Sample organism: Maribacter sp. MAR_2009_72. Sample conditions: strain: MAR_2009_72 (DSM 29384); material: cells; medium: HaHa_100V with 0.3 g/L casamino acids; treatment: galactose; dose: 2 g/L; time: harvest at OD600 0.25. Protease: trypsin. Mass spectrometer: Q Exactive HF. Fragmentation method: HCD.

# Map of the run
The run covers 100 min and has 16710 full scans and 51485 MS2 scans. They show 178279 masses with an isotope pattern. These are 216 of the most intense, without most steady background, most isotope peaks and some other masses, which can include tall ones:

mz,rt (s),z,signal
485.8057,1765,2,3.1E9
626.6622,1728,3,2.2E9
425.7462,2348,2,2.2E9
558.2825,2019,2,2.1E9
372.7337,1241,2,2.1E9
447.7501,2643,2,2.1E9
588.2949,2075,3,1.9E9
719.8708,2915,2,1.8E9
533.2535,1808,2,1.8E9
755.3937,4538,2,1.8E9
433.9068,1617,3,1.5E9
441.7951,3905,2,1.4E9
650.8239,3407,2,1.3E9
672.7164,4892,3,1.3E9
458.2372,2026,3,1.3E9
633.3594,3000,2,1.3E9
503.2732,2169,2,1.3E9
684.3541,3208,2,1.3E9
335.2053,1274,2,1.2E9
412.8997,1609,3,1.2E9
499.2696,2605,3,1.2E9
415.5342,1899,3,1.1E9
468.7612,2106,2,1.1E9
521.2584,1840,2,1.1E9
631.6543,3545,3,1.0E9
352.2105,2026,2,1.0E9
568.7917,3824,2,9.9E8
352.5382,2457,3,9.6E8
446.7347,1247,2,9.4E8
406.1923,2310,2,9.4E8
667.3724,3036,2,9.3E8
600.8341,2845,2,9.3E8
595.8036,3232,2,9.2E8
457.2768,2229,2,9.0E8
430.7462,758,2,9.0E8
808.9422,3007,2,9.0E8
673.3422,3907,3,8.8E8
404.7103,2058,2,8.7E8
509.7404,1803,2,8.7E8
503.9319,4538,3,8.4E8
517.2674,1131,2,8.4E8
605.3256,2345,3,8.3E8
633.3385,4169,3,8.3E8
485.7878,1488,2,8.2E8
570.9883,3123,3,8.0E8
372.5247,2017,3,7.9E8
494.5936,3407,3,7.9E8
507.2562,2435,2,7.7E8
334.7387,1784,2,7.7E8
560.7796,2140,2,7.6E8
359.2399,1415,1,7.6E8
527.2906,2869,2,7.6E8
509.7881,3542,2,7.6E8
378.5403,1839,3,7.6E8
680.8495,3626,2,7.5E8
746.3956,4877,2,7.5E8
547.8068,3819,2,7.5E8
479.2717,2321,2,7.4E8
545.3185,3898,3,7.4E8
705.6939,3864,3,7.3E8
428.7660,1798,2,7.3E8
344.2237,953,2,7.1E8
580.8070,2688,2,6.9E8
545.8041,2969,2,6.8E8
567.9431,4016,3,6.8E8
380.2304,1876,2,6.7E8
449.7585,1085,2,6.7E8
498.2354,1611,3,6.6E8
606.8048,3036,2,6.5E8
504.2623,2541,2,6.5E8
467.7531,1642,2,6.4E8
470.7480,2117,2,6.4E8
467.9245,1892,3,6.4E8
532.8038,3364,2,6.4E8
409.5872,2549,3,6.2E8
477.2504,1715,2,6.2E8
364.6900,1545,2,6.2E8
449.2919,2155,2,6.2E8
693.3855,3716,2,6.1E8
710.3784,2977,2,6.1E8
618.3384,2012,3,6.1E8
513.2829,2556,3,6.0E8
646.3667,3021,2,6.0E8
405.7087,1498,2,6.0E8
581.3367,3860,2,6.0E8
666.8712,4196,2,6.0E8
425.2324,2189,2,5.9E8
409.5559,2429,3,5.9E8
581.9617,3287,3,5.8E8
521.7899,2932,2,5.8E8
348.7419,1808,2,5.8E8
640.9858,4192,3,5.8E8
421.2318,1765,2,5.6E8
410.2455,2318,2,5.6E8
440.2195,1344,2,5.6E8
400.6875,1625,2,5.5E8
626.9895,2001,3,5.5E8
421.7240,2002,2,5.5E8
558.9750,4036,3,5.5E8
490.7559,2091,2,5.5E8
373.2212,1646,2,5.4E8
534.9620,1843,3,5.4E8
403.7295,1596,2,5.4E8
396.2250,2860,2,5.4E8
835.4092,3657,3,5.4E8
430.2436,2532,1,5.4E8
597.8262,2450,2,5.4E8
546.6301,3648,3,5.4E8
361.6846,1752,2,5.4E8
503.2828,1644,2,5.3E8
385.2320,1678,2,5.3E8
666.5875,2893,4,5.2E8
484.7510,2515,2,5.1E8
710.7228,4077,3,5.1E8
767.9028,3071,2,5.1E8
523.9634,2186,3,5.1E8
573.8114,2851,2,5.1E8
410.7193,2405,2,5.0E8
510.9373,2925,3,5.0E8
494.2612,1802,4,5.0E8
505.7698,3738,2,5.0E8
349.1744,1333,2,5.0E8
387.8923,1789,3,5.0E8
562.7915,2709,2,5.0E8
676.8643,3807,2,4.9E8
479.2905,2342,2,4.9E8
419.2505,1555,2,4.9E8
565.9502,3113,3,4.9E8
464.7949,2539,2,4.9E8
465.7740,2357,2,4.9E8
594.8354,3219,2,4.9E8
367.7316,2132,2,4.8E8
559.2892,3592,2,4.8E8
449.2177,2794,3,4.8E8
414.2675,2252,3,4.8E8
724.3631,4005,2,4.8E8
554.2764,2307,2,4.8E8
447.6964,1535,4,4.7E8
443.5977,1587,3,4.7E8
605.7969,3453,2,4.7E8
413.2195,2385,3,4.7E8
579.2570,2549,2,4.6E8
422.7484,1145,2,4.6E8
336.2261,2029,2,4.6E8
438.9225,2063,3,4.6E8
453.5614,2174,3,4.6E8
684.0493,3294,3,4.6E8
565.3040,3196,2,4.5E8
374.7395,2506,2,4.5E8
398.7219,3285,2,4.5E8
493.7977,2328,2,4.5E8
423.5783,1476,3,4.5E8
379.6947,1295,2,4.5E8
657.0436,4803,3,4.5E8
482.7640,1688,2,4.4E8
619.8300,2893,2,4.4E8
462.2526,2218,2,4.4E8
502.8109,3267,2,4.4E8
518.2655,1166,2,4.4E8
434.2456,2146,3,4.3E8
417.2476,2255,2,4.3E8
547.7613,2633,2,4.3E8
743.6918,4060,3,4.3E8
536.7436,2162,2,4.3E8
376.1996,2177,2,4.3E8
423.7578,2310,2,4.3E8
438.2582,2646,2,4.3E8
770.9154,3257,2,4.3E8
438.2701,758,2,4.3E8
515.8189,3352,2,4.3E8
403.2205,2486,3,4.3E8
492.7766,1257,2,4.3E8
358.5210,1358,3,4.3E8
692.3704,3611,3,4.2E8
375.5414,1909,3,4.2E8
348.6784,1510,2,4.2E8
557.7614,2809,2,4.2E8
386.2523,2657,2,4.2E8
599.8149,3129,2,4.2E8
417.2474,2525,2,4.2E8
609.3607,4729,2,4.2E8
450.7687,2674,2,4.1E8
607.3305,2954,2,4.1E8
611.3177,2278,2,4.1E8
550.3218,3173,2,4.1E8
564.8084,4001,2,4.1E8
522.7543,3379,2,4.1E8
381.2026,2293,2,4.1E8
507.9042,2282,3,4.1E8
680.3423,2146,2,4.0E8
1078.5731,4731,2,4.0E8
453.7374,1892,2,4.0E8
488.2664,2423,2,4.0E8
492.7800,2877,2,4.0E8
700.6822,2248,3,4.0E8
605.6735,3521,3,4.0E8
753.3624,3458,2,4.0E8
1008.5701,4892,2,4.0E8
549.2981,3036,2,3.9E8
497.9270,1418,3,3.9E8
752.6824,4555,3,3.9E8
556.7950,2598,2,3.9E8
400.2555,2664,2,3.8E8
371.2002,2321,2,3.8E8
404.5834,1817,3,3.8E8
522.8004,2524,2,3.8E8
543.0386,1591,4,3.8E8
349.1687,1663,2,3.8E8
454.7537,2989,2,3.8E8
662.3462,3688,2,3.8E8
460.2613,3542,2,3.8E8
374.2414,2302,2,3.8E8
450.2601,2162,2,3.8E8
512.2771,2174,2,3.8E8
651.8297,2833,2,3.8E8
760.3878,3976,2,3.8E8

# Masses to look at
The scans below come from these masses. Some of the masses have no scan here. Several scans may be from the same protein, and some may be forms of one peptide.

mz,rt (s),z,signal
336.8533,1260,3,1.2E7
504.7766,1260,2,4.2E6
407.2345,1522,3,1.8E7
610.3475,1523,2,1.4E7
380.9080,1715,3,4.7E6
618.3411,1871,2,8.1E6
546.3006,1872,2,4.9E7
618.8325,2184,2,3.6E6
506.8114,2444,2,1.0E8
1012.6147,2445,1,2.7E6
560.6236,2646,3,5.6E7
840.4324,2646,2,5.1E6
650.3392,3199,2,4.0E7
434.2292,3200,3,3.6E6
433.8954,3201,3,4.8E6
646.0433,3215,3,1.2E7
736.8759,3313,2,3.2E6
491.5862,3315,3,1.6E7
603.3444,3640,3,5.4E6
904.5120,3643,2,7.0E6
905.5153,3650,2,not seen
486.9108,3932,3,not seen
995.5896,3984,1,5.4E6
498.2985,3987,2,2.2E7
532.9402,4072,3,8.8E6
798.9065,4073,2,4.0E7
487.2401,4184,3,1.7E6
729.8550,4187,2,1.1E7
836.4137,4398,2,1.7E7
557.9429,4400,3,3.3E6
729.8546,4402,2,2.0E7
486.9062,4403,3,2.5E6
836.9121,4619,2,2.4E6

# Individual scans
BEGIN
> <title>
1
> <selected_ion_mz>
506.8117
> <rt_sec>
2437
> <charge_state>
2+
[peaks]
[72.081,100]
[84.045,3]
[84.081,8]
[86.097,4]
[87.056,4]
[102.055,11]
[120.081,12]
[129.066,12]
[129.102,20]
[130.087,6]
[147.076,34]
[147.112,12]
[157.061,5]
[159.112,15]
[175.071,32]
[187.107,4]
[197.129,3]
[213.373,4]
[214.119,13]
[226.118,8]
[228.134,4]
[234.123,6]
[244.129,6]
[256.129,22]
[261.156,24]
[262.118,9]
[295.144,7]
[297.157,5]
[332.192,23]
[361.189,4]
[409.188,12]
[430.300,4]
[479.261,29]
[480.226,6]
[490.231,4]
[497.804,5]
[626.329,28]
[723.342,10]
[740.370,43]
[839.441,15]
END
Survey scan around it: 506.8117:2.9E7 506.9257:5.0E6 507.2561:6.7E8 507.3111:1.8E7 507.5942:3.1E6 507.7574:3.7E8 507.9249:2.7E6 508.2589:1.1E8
Fragment annotation: {"y1 +K": 147.112, "y4 +LGI": 430.300, "y1-H2O": 129.102, "y1-NH3": 130.087, "p-H2O(2+)": 497.804, "immonium V": 72.081, "immonium Q-NH3": 84.045, "immonium K-NH3": 84.081, "immonium L/I": 86.097, "immonium N": 87.056}
Possible sequences:
* QLNQVLGIK | 90%
Probably co-isolated: SSVNFFANK (2+), giving b2 175.071, y2 261.156, y3 332.192, y4 479.261, y5 626.329, y6 740.370, y7 839.441

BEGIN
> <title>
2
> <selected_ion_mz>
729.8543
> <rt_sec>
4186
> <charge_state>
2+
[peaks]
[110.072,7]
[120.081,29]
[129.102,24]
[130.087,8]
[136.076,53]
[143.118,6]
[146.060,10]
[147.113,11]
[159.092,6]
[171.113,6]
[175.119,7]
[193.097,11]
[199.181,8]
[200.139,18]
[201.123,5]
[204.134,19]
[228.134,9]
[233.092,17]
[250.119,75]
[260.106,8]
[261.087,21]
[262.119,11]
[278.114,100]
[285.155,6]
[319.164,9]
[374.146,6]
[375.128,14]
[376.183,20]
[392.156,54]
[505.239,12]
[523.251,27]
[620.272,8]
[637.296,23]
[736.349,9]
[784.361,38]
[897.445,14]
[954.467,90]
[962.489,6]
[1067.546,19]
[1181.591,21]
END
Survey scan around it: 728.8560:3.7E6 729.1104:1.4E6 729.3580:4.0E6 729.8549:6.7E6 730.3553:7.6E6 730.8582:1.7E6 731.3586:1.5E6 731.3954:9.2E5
Fragment annotation: {"y1 +K": 147.113, "y2 +G": 204.134, "y3 +D": 319.164, "y4 +G": 376.183, "y5 +F": 523.251, "y6 +N": 637.296, "y7 +F": 784.361, "y8 +L": 897.445, "y9 +G": 954.467, "y10 +I": 1067.546, "y11 +N": 1181.591, "b2 +NY": 278.114, "b3 +N": 392.156, "b4 +I": 505.239, "y1-H2O": 129.102, "y1-NH3": 130.087, "y6-NH3": 620.272, "b2-H2O": 260.106, "b2-NH3": 261.087, "b3-H2O": 374.146, "b3-NH3": 375.128, "a2": 250.119, "internal IG-CO": 143.118, "internal IG": 171.113, "internal NI-CO": 200.139, "internal NI": 228.134, "internal FN": 262.119, "internal NIG": 285.155, "immonium F": 120.081, "immonium Y": 136.076}
Possible sequences:
* NYNIGLFNFGDGK | 99%

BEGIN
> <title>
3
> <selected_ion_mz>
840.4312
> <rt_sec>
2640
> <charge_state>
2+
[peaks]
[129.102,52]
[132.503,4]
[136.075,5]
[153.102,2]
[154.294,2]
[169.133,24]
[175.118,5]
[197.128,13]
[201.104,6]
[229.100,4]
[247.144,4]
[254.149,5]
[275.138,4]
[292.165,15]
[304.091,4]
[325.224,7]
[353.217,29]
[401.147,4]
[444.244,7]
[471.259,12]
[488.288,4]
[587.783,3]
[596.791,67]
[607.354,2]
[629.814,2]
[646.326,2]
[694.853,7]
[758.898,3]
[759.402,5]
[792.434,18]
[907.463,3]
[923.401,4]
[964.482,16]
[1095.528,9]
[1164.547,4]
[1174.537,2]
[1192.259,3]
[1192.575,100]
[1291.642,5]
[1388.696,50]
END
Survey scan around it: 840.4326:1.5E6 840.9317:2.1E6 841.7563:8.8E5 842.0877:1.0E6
Fragment annotation: {"y1 +R": 175.118, "y5": 607.354, "y7 +GQ": 792.434, "y8 +D": 907.463, "y9 +G": 964.482, "y10 +M": 1095.528, "y11 +P": 1192.575, "y11(2+)": 596.791, "y12 +V": 1291.642, "y12(2+)": 646.326, "y13 +P": 1388.696, "y13(2+)": 694.853, "y14(2+) +K": 758.898, "b2 +YK": 292.165, "b4 +PV": 488.288, "b11(2+)": 587.783, "b2-NH3": 275.138, "b4-NH3": 471.259, "internal PV-CO": 169.133, "internal PV": 197.128, "internal PM-CO": 201.104, "internal PM": 229.100, "internal KPV": 325.224, "internal PMGD": 401.147, "immonium Y": 136.075, "y14(2+) M+1": 759.402}
Possible sequences:
* YKPVPMGDGQTFALR | 99%

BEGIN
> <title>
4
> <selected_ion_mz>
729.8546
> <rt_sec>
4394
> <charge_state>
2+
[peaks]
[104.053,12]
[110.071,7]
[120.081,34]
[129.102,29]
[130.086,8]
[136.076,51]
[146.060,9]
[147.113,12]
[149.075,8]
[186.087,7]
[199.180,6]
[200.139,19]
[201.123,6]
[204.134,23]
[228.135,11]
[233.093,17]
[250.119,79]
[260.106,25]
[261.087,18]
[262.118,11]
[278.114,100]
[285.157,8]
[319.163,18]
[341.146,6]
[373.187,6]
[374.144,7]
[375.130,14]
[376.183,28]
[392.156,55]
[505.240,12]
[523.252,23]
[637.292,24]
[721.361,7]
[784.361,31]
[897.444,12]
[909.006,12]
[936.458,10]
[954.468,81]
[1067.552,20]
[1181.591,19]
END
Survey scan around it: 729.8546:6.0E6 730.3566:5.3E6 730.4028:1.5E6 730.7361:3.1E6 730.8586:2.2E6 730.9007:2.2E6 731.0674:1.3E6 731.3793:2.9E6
Same precursor as scan 2, but 3 min later. Recurring here: that scan's y4, y5, y6, y7, y8, y9, y10 and y11.
Fragment annotation: {"y1 +K": 147.113, "y2 +G": 204.134, "y3 +D": 319.163, "y4 +G": 376.183, "y5 +F": 523.252, "y6 +N": 637.292, "y7 +F": 784.361, "y8 +L": 897.444, "y9 +G": 954.468, "y10 +I": 1067.552, "y11 +N": 1181.591, "b2 +NY": 278.114, "b3 +N": 392.156, "b4 +I": 505.240, "b8": 936.458, "y1-H2O": 129.102, "y1-NH3": 130.086, "b2-H2O": 260.106, "b2-NH3": 261.087, "b3-H2O": 374.144, "b3-NH3": 375.130, "a2": 250.119, "internal NI-CO": 200.139, "internal NI": 228.135, "internal FN": 262.118, "internal NIG": 285.157, "immonium F": 120.081, "immonium Y": 136.076}
Possible sequences:
* NYNIGLFNFGDGK | 99%

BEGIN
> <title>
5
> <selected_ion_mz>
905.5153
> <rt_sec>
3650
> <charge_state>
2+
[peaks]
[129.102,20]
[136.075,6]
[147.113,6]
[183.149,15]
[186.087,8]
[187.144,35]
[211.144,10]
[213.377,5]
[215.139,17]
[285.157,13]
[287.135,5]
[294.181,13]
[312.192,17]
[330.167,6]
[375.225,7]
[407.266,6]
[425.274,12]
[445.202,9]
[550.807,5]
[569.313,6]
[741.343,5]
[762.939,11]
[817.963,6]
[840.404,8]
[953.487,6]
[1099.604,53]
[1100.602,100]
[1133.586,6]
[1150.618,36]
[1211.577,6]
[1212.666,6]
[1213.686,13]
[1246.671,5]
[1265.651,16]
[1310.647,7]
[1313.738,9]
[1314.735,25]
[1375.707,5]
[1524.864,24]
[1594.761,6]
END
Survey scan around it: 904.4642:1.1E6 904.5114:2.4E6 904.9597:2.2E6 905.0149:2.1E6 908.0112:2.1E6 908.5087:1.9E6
Fragment annotation: {"y1 +K": 147.113, "y10": 1100.602, "y10(2+)": 550.807, "y11 +L": 1213.686, "y12 +T": 1314.735, "y14 +PI": 1524.864, "y14(2+)": 762.939, "b3 +VGQ": 285.157, "y15-H2O(2+)": 817.963, "a2": 129.102, "internal Q[Deamidated]IS": 330.167}
Possible sequences:
* VGQPITLPGEQ[Deamidated]ISEVIK with an M+1 precursor | 75%
* VGQPITLPGEQISEVIK with an M+2 precursor | 10%
* other | 15%
Either deamidation, or the instrument picked a heavier isotope.

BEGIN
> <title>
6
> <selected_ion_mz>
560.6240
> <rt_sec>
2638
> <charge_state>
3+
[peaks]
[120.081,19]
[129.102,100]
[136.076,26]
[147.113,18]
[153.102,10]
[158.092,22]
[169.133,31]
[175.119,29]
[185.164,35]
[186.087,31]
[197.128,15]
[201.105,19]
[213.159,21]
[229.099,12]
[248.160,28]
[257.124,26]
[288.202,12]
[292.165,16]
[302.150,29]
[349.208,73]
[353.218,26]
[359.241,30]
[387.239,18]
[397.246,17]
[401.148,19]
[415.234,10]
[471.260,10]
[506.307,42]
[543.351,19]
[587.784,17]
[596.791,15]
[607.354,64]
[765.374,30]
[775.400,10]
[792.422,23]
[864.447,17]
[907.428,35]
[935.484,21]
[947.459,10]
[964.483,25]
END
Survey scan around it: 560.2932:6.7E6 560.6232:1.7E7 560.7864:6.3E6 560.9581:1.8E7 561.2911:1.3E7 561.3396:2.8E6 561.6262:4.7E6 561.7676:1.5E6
Same neutral mass as scan 3, in a different charge state and at about the same time. The peaks in common include scan 3's b2, b11(2+), y1, y5, y9 and y11(2+).
Fragment annotation: {"y1 +R": 175.119, "y2 +L": 288.202, "y3 +A": 359.241, "y4 +F": 506.307, "y5 +T": 607.354, "y9": 964.483, "y11(2+) +PM": 596.791, "b2 +YK": 292.165, "b11(2+)": 587.784, "y1-NH3": 158.092, "y7-NH3": 775.400, "y9-NH3": 947.459, "b4-NH3": 471.260, "internal PMGD": 401.148, "immonium F": 120.081, "immonium Y": 136.076}
Possible sequences:
* YKPVPMGDGQTFALR | 98%
Probably co-isolated: NAAVGFEIDGK (2+), giving y1 147.113, b2 186.087, b3 257.124, y7 765.374, y8 864.447, y9 935.484

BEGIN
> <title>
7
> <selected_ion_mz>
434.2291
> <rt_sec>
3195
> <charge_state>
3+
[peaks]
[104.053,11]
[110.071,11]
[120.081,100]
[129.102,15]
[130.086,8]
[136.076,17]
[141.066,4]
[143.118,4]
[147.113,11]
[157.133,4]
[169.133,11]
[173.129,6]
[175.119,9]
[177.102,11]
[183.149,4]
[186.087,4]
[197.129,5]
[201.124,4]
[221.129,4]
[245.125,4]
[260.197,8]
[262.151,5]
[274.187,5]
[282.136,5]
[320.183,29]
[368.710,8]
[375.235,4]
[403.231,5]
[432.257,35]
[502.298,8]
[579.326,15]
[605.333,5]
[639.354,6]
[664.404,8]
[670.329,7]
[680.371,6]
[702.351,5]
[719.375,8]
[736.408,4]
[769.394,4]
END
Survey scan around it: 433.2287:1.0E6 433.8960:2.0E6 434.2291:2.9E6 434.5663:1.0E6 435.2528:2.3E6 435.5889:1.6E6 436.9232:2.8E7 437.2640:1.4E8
Fragment annotation: {"y1 +R": 175.119, "y2 +S": 262.151, "y3 +I": 375.235, "y4 +G": 432.257, "y5 +F": 579.326, "y6 +T": 680.371, "b2 +AN": 186.087, "a3": 245.125, "internal SL-CO": 173.129, "internal SL": 201.124, "immonium F": 120.081, "immonium Y": 136.076}
Possible sequences:
* ANSLAYTFGISR with an M+1 precursor | 99%

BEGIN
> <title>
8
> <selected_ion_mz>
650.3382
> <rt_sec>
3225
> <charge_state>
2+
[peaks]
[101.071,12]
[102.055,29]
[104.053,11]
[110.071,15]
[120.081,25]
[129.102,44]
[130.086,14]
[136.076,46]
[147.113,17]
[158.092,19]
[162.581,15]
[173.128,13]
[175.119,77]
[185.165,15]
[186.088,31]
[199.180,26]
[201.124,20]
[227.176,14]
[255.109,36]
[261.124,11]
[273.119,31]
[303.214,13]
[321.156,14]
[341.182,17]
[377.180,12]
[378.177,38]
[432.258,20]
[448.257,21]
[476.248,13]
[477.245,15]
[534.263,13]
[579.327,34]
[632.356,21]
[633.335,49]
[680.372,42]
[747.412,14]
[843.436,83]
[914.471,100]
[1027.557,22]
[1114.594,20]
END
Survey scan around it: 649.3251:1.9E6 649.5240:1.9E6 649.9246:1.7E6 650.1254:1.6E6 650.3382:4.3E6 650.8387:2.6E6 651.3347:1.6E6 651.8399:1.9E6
Fragment annotation: {"y1 +R": 175.119, "y4 +GIS": 432.258, "y5 +F": 579.327, "y6 +T": 680.372, "y7 +Y": 843.436, "y8 +A": 914.471, "y9 +L": 1027.557, "y10 +S": 1114.594, "b2 +AN": 186.088, "b3 +S": 273.119, "b3-H2O": 255.109, "a2": 158.092, "internal SL-CO": 173.128, "internal SL": 201.124, "immonium F": 120.081, "immonium Y": 136.076}
Possible sequences:
* ANSLAYTFGISR | 99%

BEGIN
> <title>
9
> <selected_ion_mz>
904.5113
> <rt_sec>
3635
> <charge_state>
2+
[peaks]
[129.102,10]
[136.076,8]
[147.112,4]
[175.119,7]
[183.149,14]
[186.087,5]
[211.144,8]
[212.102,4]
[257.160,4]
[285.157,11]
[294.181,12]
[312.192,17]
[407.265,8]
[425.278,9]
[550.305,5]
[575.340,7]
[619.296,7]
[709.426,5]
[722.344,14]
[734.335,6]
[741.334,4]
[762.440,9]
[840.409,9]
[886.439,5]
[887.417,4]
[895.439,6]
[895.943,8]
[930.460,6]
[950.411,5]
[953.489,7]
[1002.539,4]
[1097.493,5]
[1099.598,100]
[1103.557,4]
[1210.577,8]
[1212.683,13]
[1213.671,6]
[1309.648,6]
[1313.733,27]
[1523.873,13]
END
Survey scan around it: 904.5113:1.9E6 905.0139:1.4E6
Fragment annotation: {"y1 +K": 147.112, "y5": 575.340, "y9": 1002.539, "y10 +P": 1099.598, "y10(2+)": 550.305, "y11 +L": 1212.683, "y12 +T": 1313.733, "y14 +PI": 1523.873, "y14(2+)": 762.440, "b3 +VGQ": 285.157, "b7": 709.426, "a2": 129.102, "a3": 257.160, "internal PI-CO": 183.149, "internal GQ": 186.087, "internal PI": 211.144, "internal PIT-H2O": 294.181, "internal PIT": 312.192, "internal PITL": 425.278}
Possible sequences:
* VGQPITLPGEQISEVIK | 90%

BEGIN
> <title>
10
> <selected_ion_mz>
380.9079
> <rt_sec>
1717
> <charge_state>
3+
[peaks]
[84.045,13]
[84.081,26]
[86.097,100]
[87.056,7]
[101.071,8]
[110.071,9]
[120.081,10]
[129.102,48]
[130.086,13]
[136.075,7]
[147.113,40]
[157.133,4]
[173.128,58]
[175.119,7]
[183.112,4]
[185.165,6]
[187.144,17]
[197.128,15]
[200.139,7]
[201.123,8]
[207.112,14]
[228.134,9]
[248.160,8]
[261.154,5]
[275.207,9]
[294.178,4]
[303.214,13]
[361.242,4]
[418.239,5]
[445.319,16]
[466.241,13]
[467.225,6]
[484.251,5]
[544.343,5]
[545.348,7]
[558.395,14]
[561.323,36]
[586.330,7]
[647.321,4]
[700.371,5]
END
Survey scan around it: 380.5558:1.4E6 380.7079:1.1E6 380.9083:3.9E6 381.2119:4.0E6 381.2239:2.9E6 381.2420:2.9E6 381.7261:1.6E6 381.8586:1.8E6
Fragment annotation: {"y1 +K": 147.113, "y2 +K": 275.207, "y5 +LGI": 558.395, "b4": 484.251, "y1-H2O": 129.102, "y1-NH3": 130.086, "b4-H2O": 466.241, "b4-NH3": 467.225, "a1": 101.071, "immonium Q-NH3": 84.045, "immonium K-NH3": 84.081, "immonium L/I": 86.097, "immonium N": 87.056}
Possible sequences:
* QLNQVLGIKK | 99%

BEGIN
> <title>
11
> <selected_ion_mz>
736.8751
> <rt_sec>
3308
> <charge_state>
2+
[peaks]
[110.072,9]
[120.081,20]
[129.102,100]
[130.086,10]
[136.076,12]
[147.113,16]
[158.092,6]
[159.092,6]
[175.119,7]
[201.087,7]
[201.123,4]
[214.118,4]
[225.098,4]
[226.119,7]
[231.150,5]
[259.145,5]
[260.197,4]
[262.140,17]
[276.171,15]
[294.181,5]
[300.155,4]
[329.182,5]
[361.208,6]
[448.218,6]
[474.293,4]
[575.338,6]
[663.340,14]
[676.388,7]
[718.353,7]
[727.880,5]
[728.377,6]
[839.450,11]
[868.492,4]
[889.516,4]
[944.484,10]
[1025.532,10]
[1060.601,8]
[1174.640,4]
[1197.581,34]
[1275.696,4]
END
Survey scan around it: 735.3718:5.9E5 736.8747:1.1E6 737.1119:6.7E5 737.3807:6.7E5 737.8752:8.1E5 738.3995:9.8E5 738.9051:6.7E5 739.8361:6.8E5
Fragment annotation: {"y1 +K": 147.113, "y2 +D": 262.140, "y3 +V": 361.208, "y4 +L": 474.293, "y5 +T": 575.338, "y6 +T": 676.388, "y7 +Y": 839.450, "y8 +W": 1025.532, "y10 +GD": 1197.581, "y11(2+) +K": 663.340, "b2 +FK": 276.171, "b4 +GD": 448.218, "y1-H2O": 129.102, "y1-NH3": 130.086, "b2-NH3": 259.145, "immonium F": 120.081, "immonium Y": 136.076, "immonium W": 159.092}
Possible sequences:
* FKGDWYTTLVDK | 99%

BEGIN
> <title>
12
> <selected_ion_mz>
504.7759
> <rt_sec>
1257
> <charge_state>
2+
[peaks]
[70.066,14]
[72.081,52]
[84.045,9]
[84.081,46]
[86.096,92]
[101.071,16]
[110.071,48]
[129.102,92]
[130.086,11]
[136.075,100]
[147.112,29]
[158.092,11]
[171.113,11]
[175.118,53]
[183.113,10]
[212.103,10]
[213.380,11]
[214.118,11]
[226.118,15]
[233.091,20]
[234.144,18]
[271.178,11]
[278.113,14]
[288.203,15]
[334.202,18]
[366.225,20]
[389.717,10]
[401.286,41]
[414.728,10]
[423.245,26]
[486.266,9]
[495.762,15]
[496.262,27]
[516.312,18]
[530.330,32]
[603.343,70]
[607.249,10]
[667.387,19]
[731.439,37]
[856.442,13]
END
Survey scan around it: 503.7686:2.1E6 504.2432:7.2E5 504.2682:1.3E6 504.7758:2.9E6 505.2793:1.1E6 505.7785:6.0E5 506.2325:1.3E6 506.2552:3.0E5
Fragment annotation: {"y1 +R": 175.118, "y2 +I": 288.203, "y3 +I": 401.286, "y4 +D": 516.312, "y5 +S": 603.343, "y6 +K": 731.439, "y6(2+)": 366.225, "y7(2+) +N": 423.245, "b2 +YN": 278.113, "y1-NH3": 158.092, "y2-NH3": 271.178, "y7-NH3(2+)": 414.728, "p-NH3(2+)": 496.262, "immonium K-NH3": 84.081, "immonium L/I": 86.096, "immonium Y": 136.075}
Possible sequences:
* YNKSDIIR | 99%

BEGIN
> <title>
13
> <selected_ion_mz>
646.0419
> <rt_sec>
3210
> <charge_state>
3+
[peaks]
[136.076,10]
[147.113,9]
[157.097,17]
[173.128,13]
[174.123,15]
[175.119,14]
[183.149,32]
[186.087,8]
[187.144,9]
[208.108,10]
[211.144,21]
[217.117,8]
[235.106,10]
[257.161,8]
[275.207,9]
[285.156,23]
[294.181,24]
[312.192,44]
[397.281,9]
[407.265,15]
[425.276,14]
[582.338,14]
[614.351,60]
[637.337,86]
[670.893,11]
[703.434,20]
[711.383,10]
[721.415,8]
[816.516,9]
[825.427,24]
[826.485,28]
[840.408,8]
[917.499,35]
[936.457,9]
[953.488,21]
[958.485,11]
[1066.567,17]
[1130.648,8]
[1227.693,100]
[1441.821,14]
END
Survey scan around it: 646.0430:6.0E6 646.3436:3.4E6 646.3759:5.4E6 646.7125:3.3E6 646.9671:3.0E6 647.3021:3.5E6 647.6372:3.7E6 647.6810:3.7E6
Against scan 9, this peptide measures about 128.10 Da heavier. The peaks in common include that scan's b3 and y1. Shifted by that mass, divided by the ion's charge: scan 9's y5 to 703.434 (y6 here), y9 to 1130.648 (y10 here), y10 to 1227.693 (y11 here), y10(2+) to 614.351 (y11(2+) here), y12 to 1441.821 (y13 here).
Fragment annotation: {"y1 +K": 147.113, "y2 +K": 275.207, "y6": 703.434, "y7 +I": 816.516, "y10 +GEQ": 1130.648, "y11 +P": 1227.693, "y11(2+)": 614.351, "y12(2+) +L": 670.893, "y13 +T": 1441.821, "y13(2+)": 721.415, "y15(2+) +PI": 826.485, "b2 +VG": 157.097, "b3 +Q": 285.156, "a3": 257.161, "internal PIT-H2O": 294.181, "internal PIT": 312.192, "internal PITL": 425.276}
Possible sequences:
* VGQPITLPGEQISEVIKK | 99%

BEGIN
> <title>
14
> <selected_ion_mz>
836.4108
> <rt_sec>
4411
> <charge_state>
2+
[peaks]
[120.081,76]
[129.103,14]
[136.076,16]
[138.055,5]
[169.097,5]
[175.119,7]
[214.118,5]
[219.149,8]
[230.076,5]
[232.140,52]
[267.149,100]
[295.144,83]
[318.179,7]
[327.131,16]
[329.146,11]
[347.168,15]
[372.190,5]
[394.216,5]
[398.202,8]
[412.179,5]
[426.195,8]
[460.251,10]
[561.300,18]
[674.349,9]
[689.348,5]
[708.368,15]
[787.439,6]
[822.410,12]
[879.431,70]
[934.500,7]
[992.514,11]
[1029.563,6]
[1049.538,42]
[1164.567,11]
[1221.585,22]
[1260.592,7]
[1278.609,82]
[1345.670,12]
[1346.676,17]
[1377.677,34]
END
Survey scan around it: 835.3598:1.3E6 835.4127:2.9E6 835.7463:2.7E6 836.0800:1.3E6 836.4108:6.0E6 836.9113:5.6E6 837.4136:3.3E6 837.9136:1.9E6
Fragment annotation: {"y1 +R": 175.119, "y2 +G": 232.140, "y3 +D": 347.168, "y4 +L": 460.251, "y5 +T": 561.300, "y6 +F": 708.368, "y7 +N": 822.410, "y8 +G": 879.431, "y9 +L": 992.514, "y10 +G": 1049.538, "y11 +D": 1164.567, "y12 +G": 1221.585, "y13 +G": 1278.609, "y14 +V": 1377.677, "y14(2+)": 689.348, "b2 +FF": 295.144, "b3 +V": 394.216, "y13-H2O": 1260.592, "a2": 267.149, "internal VGG": 214.118, "internal GGD": 230.076, "internal VGGD": 329.146, "immonium F": 120.081}
Possible sequences:
* FFVGGDGLGNFTLDGR | 99%

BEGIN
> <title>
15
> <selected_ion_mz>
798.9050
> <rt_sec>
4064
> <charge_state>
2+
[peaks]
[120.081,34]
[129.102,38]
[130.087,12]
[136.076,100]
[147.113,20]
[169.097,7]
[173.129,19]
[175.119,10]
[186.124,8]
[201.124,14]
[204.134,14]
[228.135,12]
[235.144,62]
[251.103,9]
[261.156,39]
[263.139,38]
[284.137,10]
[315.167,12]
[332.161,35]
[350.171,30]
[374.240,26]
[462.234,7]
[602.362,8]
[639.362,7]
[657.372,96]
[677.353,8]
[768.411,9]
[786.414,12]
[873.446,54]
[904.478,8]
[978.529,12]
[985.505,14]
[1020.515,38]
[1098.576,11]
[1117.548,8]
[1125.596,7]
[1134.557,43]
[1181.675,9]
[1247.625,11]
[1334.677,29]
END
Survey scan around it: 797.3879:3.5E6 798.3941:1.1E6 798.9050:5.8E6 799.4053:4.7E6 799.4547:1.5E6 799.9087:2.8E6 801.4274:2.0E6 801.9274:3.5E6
Fragment annotation: {"y1 +K": 147.113, "y2 +G": 204.134, "y3 +G": 261.156, "y4 +L": 374.240, "y6 +PW": 657.372, "y7 +E": 786.414, "y8 +S": 873.446, "y9 +F": 1020.515, "y10 +N": 1134.557, "y12 +SL": 1334.677, "b2 +VY": 263.139, "b3 +S": 350.171, "y1-H2O": 129.102, "y1-NH3": 130.087, "y2-H2O": 186.124, "y7-H2O": 768.411, "b3-H2O": 332.161, "a2": 235.144, "internal SL-CO": 173.129, "internal SL": 201.124, "internal LN": 228.135, "internal YS": 251.103, "internal PW": 284.137, "internal SLN": 315.167, "internal SLNF": 462.234, "immonium F": 120.081, "immonium Y": 136.076}
Possible sequences:
* VYSLNFSEPWLGGK | 99%

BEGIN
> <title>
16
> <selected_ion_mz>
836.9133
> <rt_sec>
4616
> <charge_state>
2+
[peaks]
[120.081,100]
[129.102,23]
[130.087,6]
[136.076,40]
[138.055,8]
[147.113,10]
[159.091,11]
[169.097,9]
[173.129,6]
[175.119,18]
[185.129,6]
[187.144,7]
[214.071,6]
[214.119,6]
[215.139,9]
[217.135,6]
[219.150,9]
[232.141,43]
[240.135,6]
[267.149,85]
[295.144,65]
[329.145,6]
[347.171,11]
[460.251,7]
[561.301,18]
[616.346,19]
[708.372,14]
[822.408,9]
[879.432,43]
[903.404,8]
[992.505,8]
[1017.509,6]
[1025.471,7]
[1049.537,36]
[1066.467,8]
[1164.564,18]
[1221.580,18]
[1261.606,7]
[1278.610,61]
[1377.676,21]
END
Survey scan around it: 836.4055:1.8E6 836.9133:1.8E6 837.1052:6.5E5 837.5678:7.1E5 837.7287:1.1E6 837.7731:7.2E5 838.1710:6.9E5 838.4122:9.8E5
Fragment annotation: {"y1 +R": 175.119, "y2 +G": 232.141, "y3 +D": 347.171, "y4 +L": 460.251, "y5 +T": 561.301, "y6 +F": 708.372, "y7 +N": 822.408, "y8 +G": 879.432, "y10 +GL": 1049.537, "y11 +D": 1164.564, "y12 +G": 1221.580, "y13 +G": 1278.610, "y14 +V": 1377.676, "b2 +FF": 295.144, "a2": 267.149, "internal TL-CO": 187.144, "internal VGG": 214.119, "internal TL": 215.139, "internal VGGD": 329.145, "immonium F": 120.081}
Possible sequences:
* FFVGGDGLGNFTLDGR with an M+1 precursor | 99%

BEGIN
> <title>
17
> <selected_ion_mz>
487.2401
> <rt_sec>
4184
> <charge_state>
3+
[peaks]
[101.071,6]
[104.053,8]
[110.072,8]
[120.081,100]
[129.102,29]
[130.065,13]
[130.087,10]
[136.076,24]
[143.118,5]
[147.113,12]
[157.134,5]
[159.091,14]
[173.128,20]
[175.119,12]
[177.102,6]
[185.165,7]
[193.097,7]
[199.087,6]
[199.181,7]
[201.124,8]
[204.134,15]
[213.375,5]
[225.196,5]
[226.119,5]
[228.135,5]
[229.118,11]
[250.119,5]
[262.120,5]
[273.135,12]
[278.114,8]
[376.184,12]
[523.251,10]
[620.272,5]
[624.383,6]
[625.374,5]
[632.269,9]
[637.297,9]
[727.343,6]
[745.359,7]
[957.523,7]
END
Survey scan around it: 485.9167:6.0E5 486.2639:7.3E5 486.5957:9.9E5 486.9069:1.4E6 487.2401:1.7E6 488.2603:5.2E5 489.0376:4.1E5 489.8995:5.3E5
Fragment annotation: {"y1 +K": 147.113, "y2 +G": 204.134, "y4 +GD": 376.184, "y5 +F": 523.251, "y6 +N": 637.297, "b2 +NY": 278.114, "y1-H2O": 129.102, "y1-NH3": 130.087, "y6-NH3": 620.272, "a2": 250.119, "internal NI": 228.135, "internal FN": 262.120, "immonium F": 120.081, "immonium Y": 136.076}
Possible sequences:
* NYNIGLFNFGDGK with an M+1 precursor | 98%

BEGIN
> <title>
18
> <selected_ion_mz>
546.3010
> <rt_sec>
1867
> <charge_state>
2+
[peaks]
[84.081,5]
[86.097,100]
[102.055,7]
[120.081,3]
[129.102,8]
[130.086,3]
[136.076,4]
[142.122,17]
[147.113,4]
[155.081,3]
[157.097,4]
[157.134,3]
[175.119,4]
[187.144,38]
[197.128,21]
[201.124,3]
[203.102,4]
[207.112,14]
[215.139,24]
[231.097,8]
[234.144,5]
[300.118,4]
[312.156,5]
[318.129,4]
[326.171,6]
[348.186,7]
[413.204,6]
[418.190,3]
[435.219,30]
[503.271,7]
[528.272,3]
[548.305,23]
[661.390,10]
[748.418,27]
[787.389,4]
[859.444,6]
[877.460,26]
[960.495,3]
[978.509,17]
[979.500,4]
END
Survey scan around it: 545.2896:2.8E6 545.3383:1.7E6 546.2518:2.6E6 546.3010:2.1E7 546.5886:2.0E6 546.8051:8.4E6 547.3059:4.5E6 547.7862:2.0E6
Fragment annotation: {"y1 +K": 147.113, "y2 +S": 234.144, "y3 +N": 348.186, "y4 +S": 435.219, "y5 +I": 548.305, "y6 +L": 661.390, "y7 +S": 748.418, "y8 +E": 877.460, "y9 +T": 978.509, "b2 +IT": 215.139, "y1-H2O": 129.102, "y1-NH3": 130.086, "y4-NH3": 418.190, "y8-H2O": 859.444, "y9-H2O": 960.495, "b2-H2O": 197.128, "b3-H2O": 326.171, "b4-H2O": 413.204, "a2": 187.144, "internal SL": 201.124, "internal TE-CO": 203.102, "internal TE": 231.097, "internal TES-H2O": 300.118, "internal TES": 318.129, "immonium K-NH3": 84.081, "immonium L/I": 86.097, "immonium E": 102.055}
Possible sequences:
* ITESLISNSK | 99%

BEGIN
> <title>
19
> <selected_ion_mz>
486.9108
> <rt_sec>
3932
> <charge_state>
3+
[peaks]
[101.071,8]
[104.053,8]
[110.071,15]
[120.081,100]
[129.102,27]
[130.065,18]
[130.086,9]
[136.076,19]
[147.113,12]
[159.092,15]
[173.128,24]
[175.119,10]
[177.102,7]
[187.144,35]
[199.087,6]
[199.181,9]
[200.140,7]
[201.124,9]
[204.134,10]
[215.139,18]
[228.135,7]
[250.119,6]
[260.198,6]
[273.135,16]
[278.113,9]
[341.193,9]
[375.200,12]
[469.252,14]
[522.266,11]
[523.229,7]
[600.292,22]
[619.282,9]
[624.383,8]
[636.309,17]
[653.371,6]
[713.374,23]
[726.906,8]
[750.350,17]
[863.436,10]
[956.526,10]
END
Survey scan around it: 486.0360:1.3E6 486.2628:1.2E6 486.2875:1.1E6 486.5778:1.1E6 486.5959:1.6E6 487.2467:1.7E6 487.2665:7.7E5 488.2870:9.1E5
Fragment annotation: {"y1 +K": 147.113, "y2 +G": 204.134, "y4 +GN": 375.200, "y5 +F": 522.266, "y6 +N": 636.309, "b2 +NY": 278.113, "y1-H2O": 129.102, "y1-NH3": 130.086, "y6-NH3": 619.282, "a2": 250.119, "immonium F": 120.081, "immonium Y": 136.076}
Possible sequences:
* NYNIGLFNFGNGK with an M+1 precursor | 98%

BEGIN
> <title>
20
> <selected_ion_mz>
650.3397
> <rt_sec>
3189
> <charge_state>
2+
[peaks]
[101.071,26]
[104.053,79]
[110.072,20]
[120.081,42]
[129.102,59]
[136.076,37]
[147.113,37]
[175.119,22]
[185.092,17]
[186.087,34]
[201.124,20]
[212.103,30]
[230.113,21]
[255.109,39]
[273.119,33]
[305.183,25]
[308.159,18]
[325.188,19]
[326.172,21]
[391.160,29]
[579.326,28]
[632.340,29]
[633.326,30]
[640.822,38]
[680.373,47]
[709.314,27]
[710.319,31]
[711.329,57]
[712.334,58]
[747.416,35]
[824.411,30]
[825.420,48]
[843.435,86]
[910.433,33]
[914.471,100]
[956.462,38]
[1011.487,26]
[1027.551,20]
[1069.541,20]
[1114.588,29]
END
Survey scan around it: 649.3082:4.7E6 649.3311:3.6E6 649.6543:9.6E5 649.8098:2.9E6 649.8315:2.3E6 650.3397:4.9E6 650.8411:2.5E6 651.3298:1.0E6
The same precursor as scan 8. Recurring here: scan 8's b3, y1, y5, y6, y7, y8, y9 and y10.
Fragment annotation: {"y1 +R": 175.119, "y5": 579.326, "y6 +T": 680.373, "y7 +Y": 843.435, "y8 +A": 914.471, "y9 +L": 1027.551, "y10 +S": 1114.588, "b2 +AN": 186.087, "b3 +S": 273.119, "y7-H2O": 825.420, "b3-H2O": 255.109, "immonium F": 120.081, "immonium Y": 136.076}
Possible sequences:
* ANSLAYTFGISR | 99%

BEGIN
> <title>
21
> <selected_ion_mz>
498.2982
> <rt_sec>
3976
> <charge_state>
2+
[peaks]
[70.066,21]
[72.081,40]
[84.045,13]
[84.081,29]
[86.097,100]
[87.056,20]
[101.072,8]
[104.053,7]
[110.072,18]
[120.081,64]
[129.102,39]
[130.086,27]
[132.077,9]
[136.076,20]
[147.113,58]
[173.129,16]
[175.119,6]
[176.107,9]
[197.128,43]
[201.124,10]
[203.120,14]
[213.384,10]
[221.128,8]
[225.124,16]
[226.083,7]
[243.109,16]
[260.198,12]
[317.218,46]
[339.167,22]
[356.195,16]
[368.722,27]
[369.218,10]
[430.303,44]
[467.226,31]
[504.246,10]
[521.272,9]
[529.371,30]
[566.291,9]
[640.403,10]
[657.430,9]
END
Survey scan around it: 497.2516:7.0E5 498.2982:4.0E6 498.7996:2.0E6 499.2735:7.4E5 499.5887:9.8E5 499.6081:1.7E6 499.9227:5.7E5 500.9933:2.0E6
Fragment annotation: {"y1 +K": 147.113, "y2 +I": 260.198, "y3 +G": 317.218, "y4 +L": 430.303, "y5 +V": 529.371, "y6 +Q": 657.430, "b2 +[Gln->pyro-Glu]-QL": 225.124, "b3 +N": 339.167, "b4 +Q": 467.226, "b5 +V": 566.291, "y1-H2O": 129.102, "y1-NH3": 130.086, "y6-NH3": 640.403, "a1": 84.045, "a2": 197.128, "internal NQ": 243.109, "internal LNQ": 356.195, "immonium V": 72.081, "immonium K-NH3": 84.081, "immonium L/I": 86.097, "immonium N": 87.056, "immonium Q": 101.072}
Possible sequences:
* [Gln->pyro-Glu]-QLNQVLGIK | 99%

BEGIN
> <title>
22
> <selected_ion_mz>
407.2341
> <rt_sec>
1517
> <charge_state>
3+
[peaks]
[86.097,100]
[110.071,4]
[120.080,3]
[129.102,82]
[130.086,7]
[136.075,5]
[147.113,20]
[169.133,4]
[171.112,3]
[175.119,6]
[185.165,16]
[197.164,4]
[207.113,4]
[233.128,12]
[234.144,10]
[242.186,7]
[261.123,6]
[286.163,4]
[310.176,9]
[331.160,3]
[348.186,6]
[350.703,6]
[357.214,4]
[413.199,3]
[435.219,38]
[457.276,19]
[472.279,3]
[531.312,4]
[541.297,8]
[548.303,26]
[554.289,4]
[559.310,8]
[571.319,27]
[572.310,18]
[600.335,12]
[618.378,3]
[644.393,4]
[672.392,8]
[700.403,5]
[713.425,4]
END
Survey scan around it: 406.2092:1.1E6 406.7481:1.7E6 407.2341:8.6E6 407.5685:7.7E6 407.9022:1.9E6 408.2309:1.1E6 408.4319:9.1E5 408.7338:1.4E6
Against scan 18, the neutral mass is about 128.09 Da heavier. Shared peaks include scan 18's y1, y2, y3, y4 and y5.
Fragment annotation: {"y1 +K": 147.113, "y2 +S": 234.144, "y3 +N": 348.186, "y4 +S": 435.219, "y5 +I": 548.303, "b2 +KI": 242.186, "b4 +TE": 472.279, "b5 +S": 559.310, "b6 +L": 672.392, "y1-H2O": 129.102, "y1-NH3": 130.086, "y3-NH3": 331.160, "b5-H2O": 541.297, "a5": 531.312, "a6": 644.393, "immonium L/I": 86.097}
Possible sequences:
* KITESLISNSK | 99%

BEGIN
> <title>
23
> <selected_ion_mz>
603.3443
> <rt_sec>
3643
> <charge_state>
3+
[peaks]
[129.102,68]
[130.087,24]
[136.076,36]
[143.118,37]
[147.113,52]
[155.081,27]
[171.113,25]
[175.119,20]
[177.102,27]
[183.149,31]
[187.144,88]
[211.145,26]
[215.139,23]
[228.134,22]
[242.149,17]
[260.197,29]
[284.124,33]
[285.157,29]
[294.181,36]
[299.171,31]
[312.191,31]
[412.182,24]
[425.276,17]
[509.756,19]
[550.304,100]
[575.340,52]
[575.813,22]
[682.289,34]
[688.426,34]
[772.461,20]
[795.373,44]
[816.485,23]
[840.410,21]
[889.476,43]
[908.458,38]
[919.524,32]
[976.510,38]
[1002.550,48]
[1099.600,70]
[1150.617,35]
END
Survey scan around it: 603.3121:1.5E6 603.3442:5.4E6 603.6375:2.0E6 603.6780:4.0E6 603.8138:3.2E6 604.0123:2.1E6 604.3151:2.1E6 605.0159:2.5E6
The same neutral mass as scan 9, in a different charge state and at about the same time. Shared peaks include that scan's b3, y1, y5, y9, y10 and y10(2+).
Fragment annotation: {"y1 +K": 147.113, "y2 +I": 260.197, "y5 +SEV": 575.340, "y6 +I": 688.426, "y7 +Q": 816.485, "y9 +GE": 1002.550, "y10 +P": 1099.600, "y10(2+)": 550.304, "b3 +VGQ": 285.157, "y1-NH3": 130.087, "a2": 129.102, "internal PGE": 284.124, "internal PIT-H2O": 294.181, "internal PIT": 312.191, "internal PGEQ": 412.182, "internal PITL": 425.276}
Possible sequences:
* VGQPITLPGEQISEVIK | 99%

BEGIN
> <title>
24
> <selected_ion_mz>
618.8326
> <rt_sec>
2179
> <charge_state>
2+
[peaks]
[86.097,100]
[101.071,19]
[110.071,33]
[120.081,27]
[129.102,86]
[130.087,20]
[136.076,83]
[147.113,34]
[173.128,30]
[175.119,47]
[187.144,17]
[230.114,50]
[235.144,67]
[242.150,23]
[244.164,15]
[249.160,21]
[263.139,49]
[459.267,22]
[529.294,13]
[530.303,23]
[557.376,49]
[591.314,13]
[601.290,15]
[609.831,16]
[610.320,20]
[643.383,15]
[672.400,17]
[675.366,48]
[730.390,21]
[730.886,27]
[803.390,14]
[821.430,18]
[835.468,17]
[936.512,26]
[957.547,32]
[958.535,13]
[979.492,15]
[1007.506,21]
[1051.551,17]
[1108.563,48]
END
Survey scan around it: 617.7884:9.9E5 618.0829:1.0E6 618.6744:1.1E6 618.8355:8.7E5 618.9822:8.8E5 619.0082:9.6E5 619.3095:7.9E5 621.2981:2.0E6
Fragment annotation: {"y1 +R": 175.119, "y5": 557.376, "y6 +N[Deamidated]": 672.400, "y7 +Y": 835.468, "y8 +T": 936.512, "y9 +D": 1051.551, "y10 +G": 1108.563, "p-H2O(2+)": 609.831, "p-NH3(2+)": 610.320, "immonium L/I": 86.097, "immonium Y": 136.076}
Possible sequences:
* KGDTYN[Deamidated]GVLLR | 99%

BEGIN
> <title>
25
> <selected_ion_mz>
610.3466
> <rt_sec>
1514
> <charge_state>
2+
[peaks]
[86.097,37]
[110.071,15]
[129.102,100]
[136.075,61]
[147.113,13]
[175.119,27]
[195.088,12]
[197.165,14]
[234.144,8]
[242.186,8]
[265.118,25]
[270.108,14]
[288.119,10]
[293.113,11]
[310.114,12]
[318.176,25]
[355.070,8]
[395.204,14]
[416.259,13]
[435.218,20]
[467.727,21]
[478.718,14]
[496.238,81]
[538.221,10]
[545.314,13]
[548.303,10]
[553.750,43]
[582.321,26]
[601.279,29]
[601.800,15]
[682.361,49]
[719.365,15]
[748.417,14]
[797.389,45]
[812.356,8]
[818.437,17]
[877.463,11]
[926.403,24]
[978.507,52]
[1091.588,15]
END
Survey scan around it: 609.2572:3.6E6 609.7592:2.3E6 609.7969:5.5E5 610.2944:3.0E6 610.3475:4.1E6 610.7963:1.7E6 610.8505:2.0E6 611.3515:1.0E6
Same neutral mass as scan 22, in a different charge state and at about the same time. Shared peaks include scan 22's b2, y1, y2, y4 and y5.
Fragment annotation: {"y1 +K": 147.113, "y2 +S": 234.144, "y4 +SN": 435.218, "y5 +I": 548.303, "y7 +SL": 748.417, "y8 +E": 877.463, "y9 +T": 978.507, "y10 +I": 1091.588, "b2 +KI": 242.186, "y1-H2O": 129.102, "immonium L/I": 86.097}
Possible sequences:
* KITESLISNSK | 99%

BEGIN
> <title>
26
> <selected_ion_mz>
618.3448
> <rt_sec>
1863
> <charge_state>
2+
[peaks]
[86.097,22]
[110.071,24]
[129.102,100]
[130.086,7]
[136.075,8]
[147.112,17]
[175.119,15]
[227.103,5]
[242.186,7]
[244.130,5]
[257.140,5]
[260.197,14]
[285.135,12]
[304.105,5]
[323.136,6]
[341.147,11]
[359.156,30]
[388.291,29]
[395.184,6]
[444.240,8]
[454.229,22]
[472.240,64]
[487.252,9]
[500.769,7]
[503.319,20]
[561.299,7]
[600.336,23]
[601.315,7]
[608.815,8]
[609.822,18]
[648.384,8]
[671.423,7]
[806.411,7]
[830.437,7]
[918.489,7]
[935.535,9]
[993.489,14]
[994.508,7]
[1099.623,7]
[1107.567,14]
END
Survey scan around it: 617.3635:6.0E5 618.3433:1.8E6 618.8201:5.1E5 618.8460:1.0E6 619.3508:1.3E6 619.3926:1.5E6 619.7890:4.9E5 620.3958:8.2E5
Compared with scan 24, the neutral mass is about 0.98 Da lighter. Shared peaks include scan 24's y1. Moved by the same mass: scan 24's y6 to 671.423, y8 to 935.535, y10 to 1107.567.
Fragment annotation: {"y1 +R": 175.119, "y6": 671.423, "y8 +TY": 935.535, "y10 +GD": 1107.567, "y8-NH3": 918.489, "p-NH3(2+)": 609.822, "immonium L/I": 86.097, "immonium Y": 136.075}
Possible sequences:
* KGDTYNGVLLR | 75%
* other | 25%

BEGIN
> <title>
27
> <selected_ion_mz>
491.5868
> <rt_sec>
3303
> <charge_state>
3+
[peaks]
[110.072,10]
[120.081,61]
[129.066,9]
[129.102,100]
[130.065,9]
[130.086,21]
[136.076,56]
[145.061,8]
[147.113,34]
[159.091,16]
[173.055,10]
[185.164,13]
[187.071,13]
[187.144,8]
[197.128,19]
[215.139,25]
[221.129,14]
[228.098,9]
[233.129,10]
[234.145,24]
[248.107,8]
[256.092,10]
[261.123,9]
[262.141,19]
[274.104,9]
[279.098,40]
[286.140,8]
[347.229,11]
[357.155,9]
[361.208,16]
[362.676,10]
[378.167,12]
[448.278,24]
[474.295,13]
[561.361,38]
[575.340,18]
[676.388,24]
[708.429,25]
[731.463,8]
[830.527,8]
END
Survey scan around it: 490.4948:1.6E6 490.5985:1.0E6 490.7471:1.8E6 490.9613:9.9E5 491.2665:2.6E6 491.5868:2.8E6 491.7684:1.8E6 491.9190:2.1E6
Same neutral mass as scan 11, at another charge and at about the same time. The peaks in common include scan 11's y1, y2, y3, y4, y5 and y6.
Fragment annotation: {"y1 +K": 147.113, "y2 +D": 262.141, "y3 +V": 361.208, "y4 +L": 474.295, "y5 +T": 575.340, "y6 +T": 676.388, "y1-H2O": 129.102, "y1-NH3": 130.086, "immonium F": 120.081, "immonium Y": 136.076, "immonium W": 159.091}
Possible sequences:
* FKGDWYTTLVDK | 99%

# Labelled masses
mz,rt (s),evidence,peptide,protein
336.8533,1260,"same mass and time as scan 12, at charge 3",YNKSDIIR,a variant or close relative of Outer membrane protein insertion porin family (A0ABY0URW8)
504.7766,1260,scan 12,YNKSDIIR,a variant or close relative of Outer membrane protein insertion porin family (A0ABY0URW8)
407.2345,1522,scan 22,KITESLISNSK,Outer membrane protein insertion porin family (A0ABY0URW8)
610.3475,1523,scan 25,KITESLISNSK,Outer membrane protein insertion porin family (A0ABY0URW8)
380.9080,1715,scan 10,QLNQVLGIKK,Outer membrane protein insertion porin family (A0ABY0URW8)
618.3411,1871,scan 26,KGDTYNGVLLR (uncertain),"Outer membrane protein insertion porin family (A0ABY0URW8), if the peptide is right"
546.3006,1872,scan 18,ITESLISNSK,Outer membrane protein insertion porin family (A0ABY0URW8)
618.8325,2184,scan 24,KGDTYN[Deamidated]GVLLR,Outer membrane protein insertion porin family (A0ABY0URW8)
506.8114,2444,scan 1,QLNQVLGIK,Outer membrane protein insertion porin family (A0ABY0URW8)
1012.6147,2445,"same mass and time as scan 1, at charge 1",QLNQVLGIK,Outer membrane protein insertion porin family (A0ABY0URW8)
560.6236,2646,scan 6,YKPVPMGDGQTFALR,Outer membrane protein insertion porin family (A0ABY0URW8)
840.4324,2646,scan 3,YKPVPMGDGQTFALR,Outer membrane protein insertion porin family (A0ABY0URW8)
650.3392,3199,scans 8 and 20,ANSLAYTFGISR,Outer membrane protein insertion porin family (A0ABY0URW8)
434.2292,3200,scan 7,ANSLAYTFGISR with an M+1 precursor,Outer membrane protein insertion porin family (A0ABY0URW8)
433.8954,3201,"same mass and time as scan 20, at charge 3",ANSLAYTFGISR,Outer membrane protein insertion porin family (A0ABY0URW8)
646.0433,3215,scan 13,VGQPITLPGEQISEVIKK,Outer membrane protein insertion porin family (A0ABY0URW8)
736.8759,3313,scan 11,FKGDWYTTLVDK,Outer membrane protein insertion porin family (A0ABY0URW8)
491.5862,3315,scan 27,FKGDWYTTLVDK,Outer membrane protein insertion porin family (A0ABY0URW8)
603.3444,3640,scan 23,VGQPITLPGEQISEVIK,Outer membrane protein insertion porin family (A0ABY0URW8)
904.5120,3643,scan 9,VGQPITLPGEQISEVIK,Outer membrane protein insertion porin family (A0ABY0URW8)
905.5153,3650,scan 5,VGQPITLPGEQ[Deamidated]ISEVIK with an M+1 precursor (uncertain),Outer membrane protein insertion porin family (A0ABY0URW8)
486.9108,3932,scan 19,NYNIGLFNFGNGK with an M+1 precursor,a variant or close relative of Outer membrane protein insertion porin family (A0ABY0URW8)
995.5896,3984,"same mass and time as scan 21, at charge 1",[Gln->pyro-Glu]-QLNQVLGIK,Outer membrane protein insertion porin family (A0ABY0URW8)
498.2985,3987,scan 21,[Gln->pyro-Glu]-QLNQVLGIK,Outer membrane protein insertion porin family (A0ABY0URW8)
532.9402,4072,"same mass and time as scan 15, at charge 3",VYSLNFSEPWLGGK,a variant or close relative of Outer membrane protein insertion porin family (A0ABY0URW8)
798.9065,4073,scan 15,VYSLNFSEPWLGGK,a variant or close relative of Outer membrane protein insertion porin family (A0ABY0URW8)
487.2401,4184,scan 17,NYNIGLFNFGDGK with an M+1 precursor,Outer membrane protein insertion porin family (A0ABY0URW8)
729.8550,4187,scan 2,NYNIGLFNFGDGK,Outer membrane protein insertion porin family (A0ABY0URW8)
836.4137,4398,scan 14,FFVGGDGLGNFTLDGR,a variant or close relative of Outer membrane protein insertion porin family (A0ABY0URW8)
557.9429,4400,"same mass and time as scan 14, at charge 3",FFVGGDGLGNFTLDGR,a variant or close relative of Outer membrane protein insertion porin family (A0ABY0URW8)
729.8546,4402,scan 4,NYNIGLFNFGDGK,Outer membrane protein insertion porin family (A0ABY0URW8)
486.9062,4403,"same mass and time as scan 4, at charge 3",NYNIGLFNFGDGK,Outer membrane protein insertion porin family (A0ABY0URW8)
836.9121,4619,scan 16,FFVGGDGLGNFTLDGR with an M+1 precursor,a variant or close relative of Outer membrane protein insertion porin family (A0ABY0URW8)

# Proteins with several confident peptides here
- Scans 1, 2, 3, 4, 5, 6, 7, 8, 9, 10, 11, 12, 13, 14, 15, 16, 17, 18, 19, 20, 21, 22, 23, 24, 25 and 27: 15 peptides of Outer membrane protein insertion porin family (SAMN05192545_2731, A0ABY0URW8, Maribacter dokdonensis) or of its close relatives. Scan 26 may belong here too.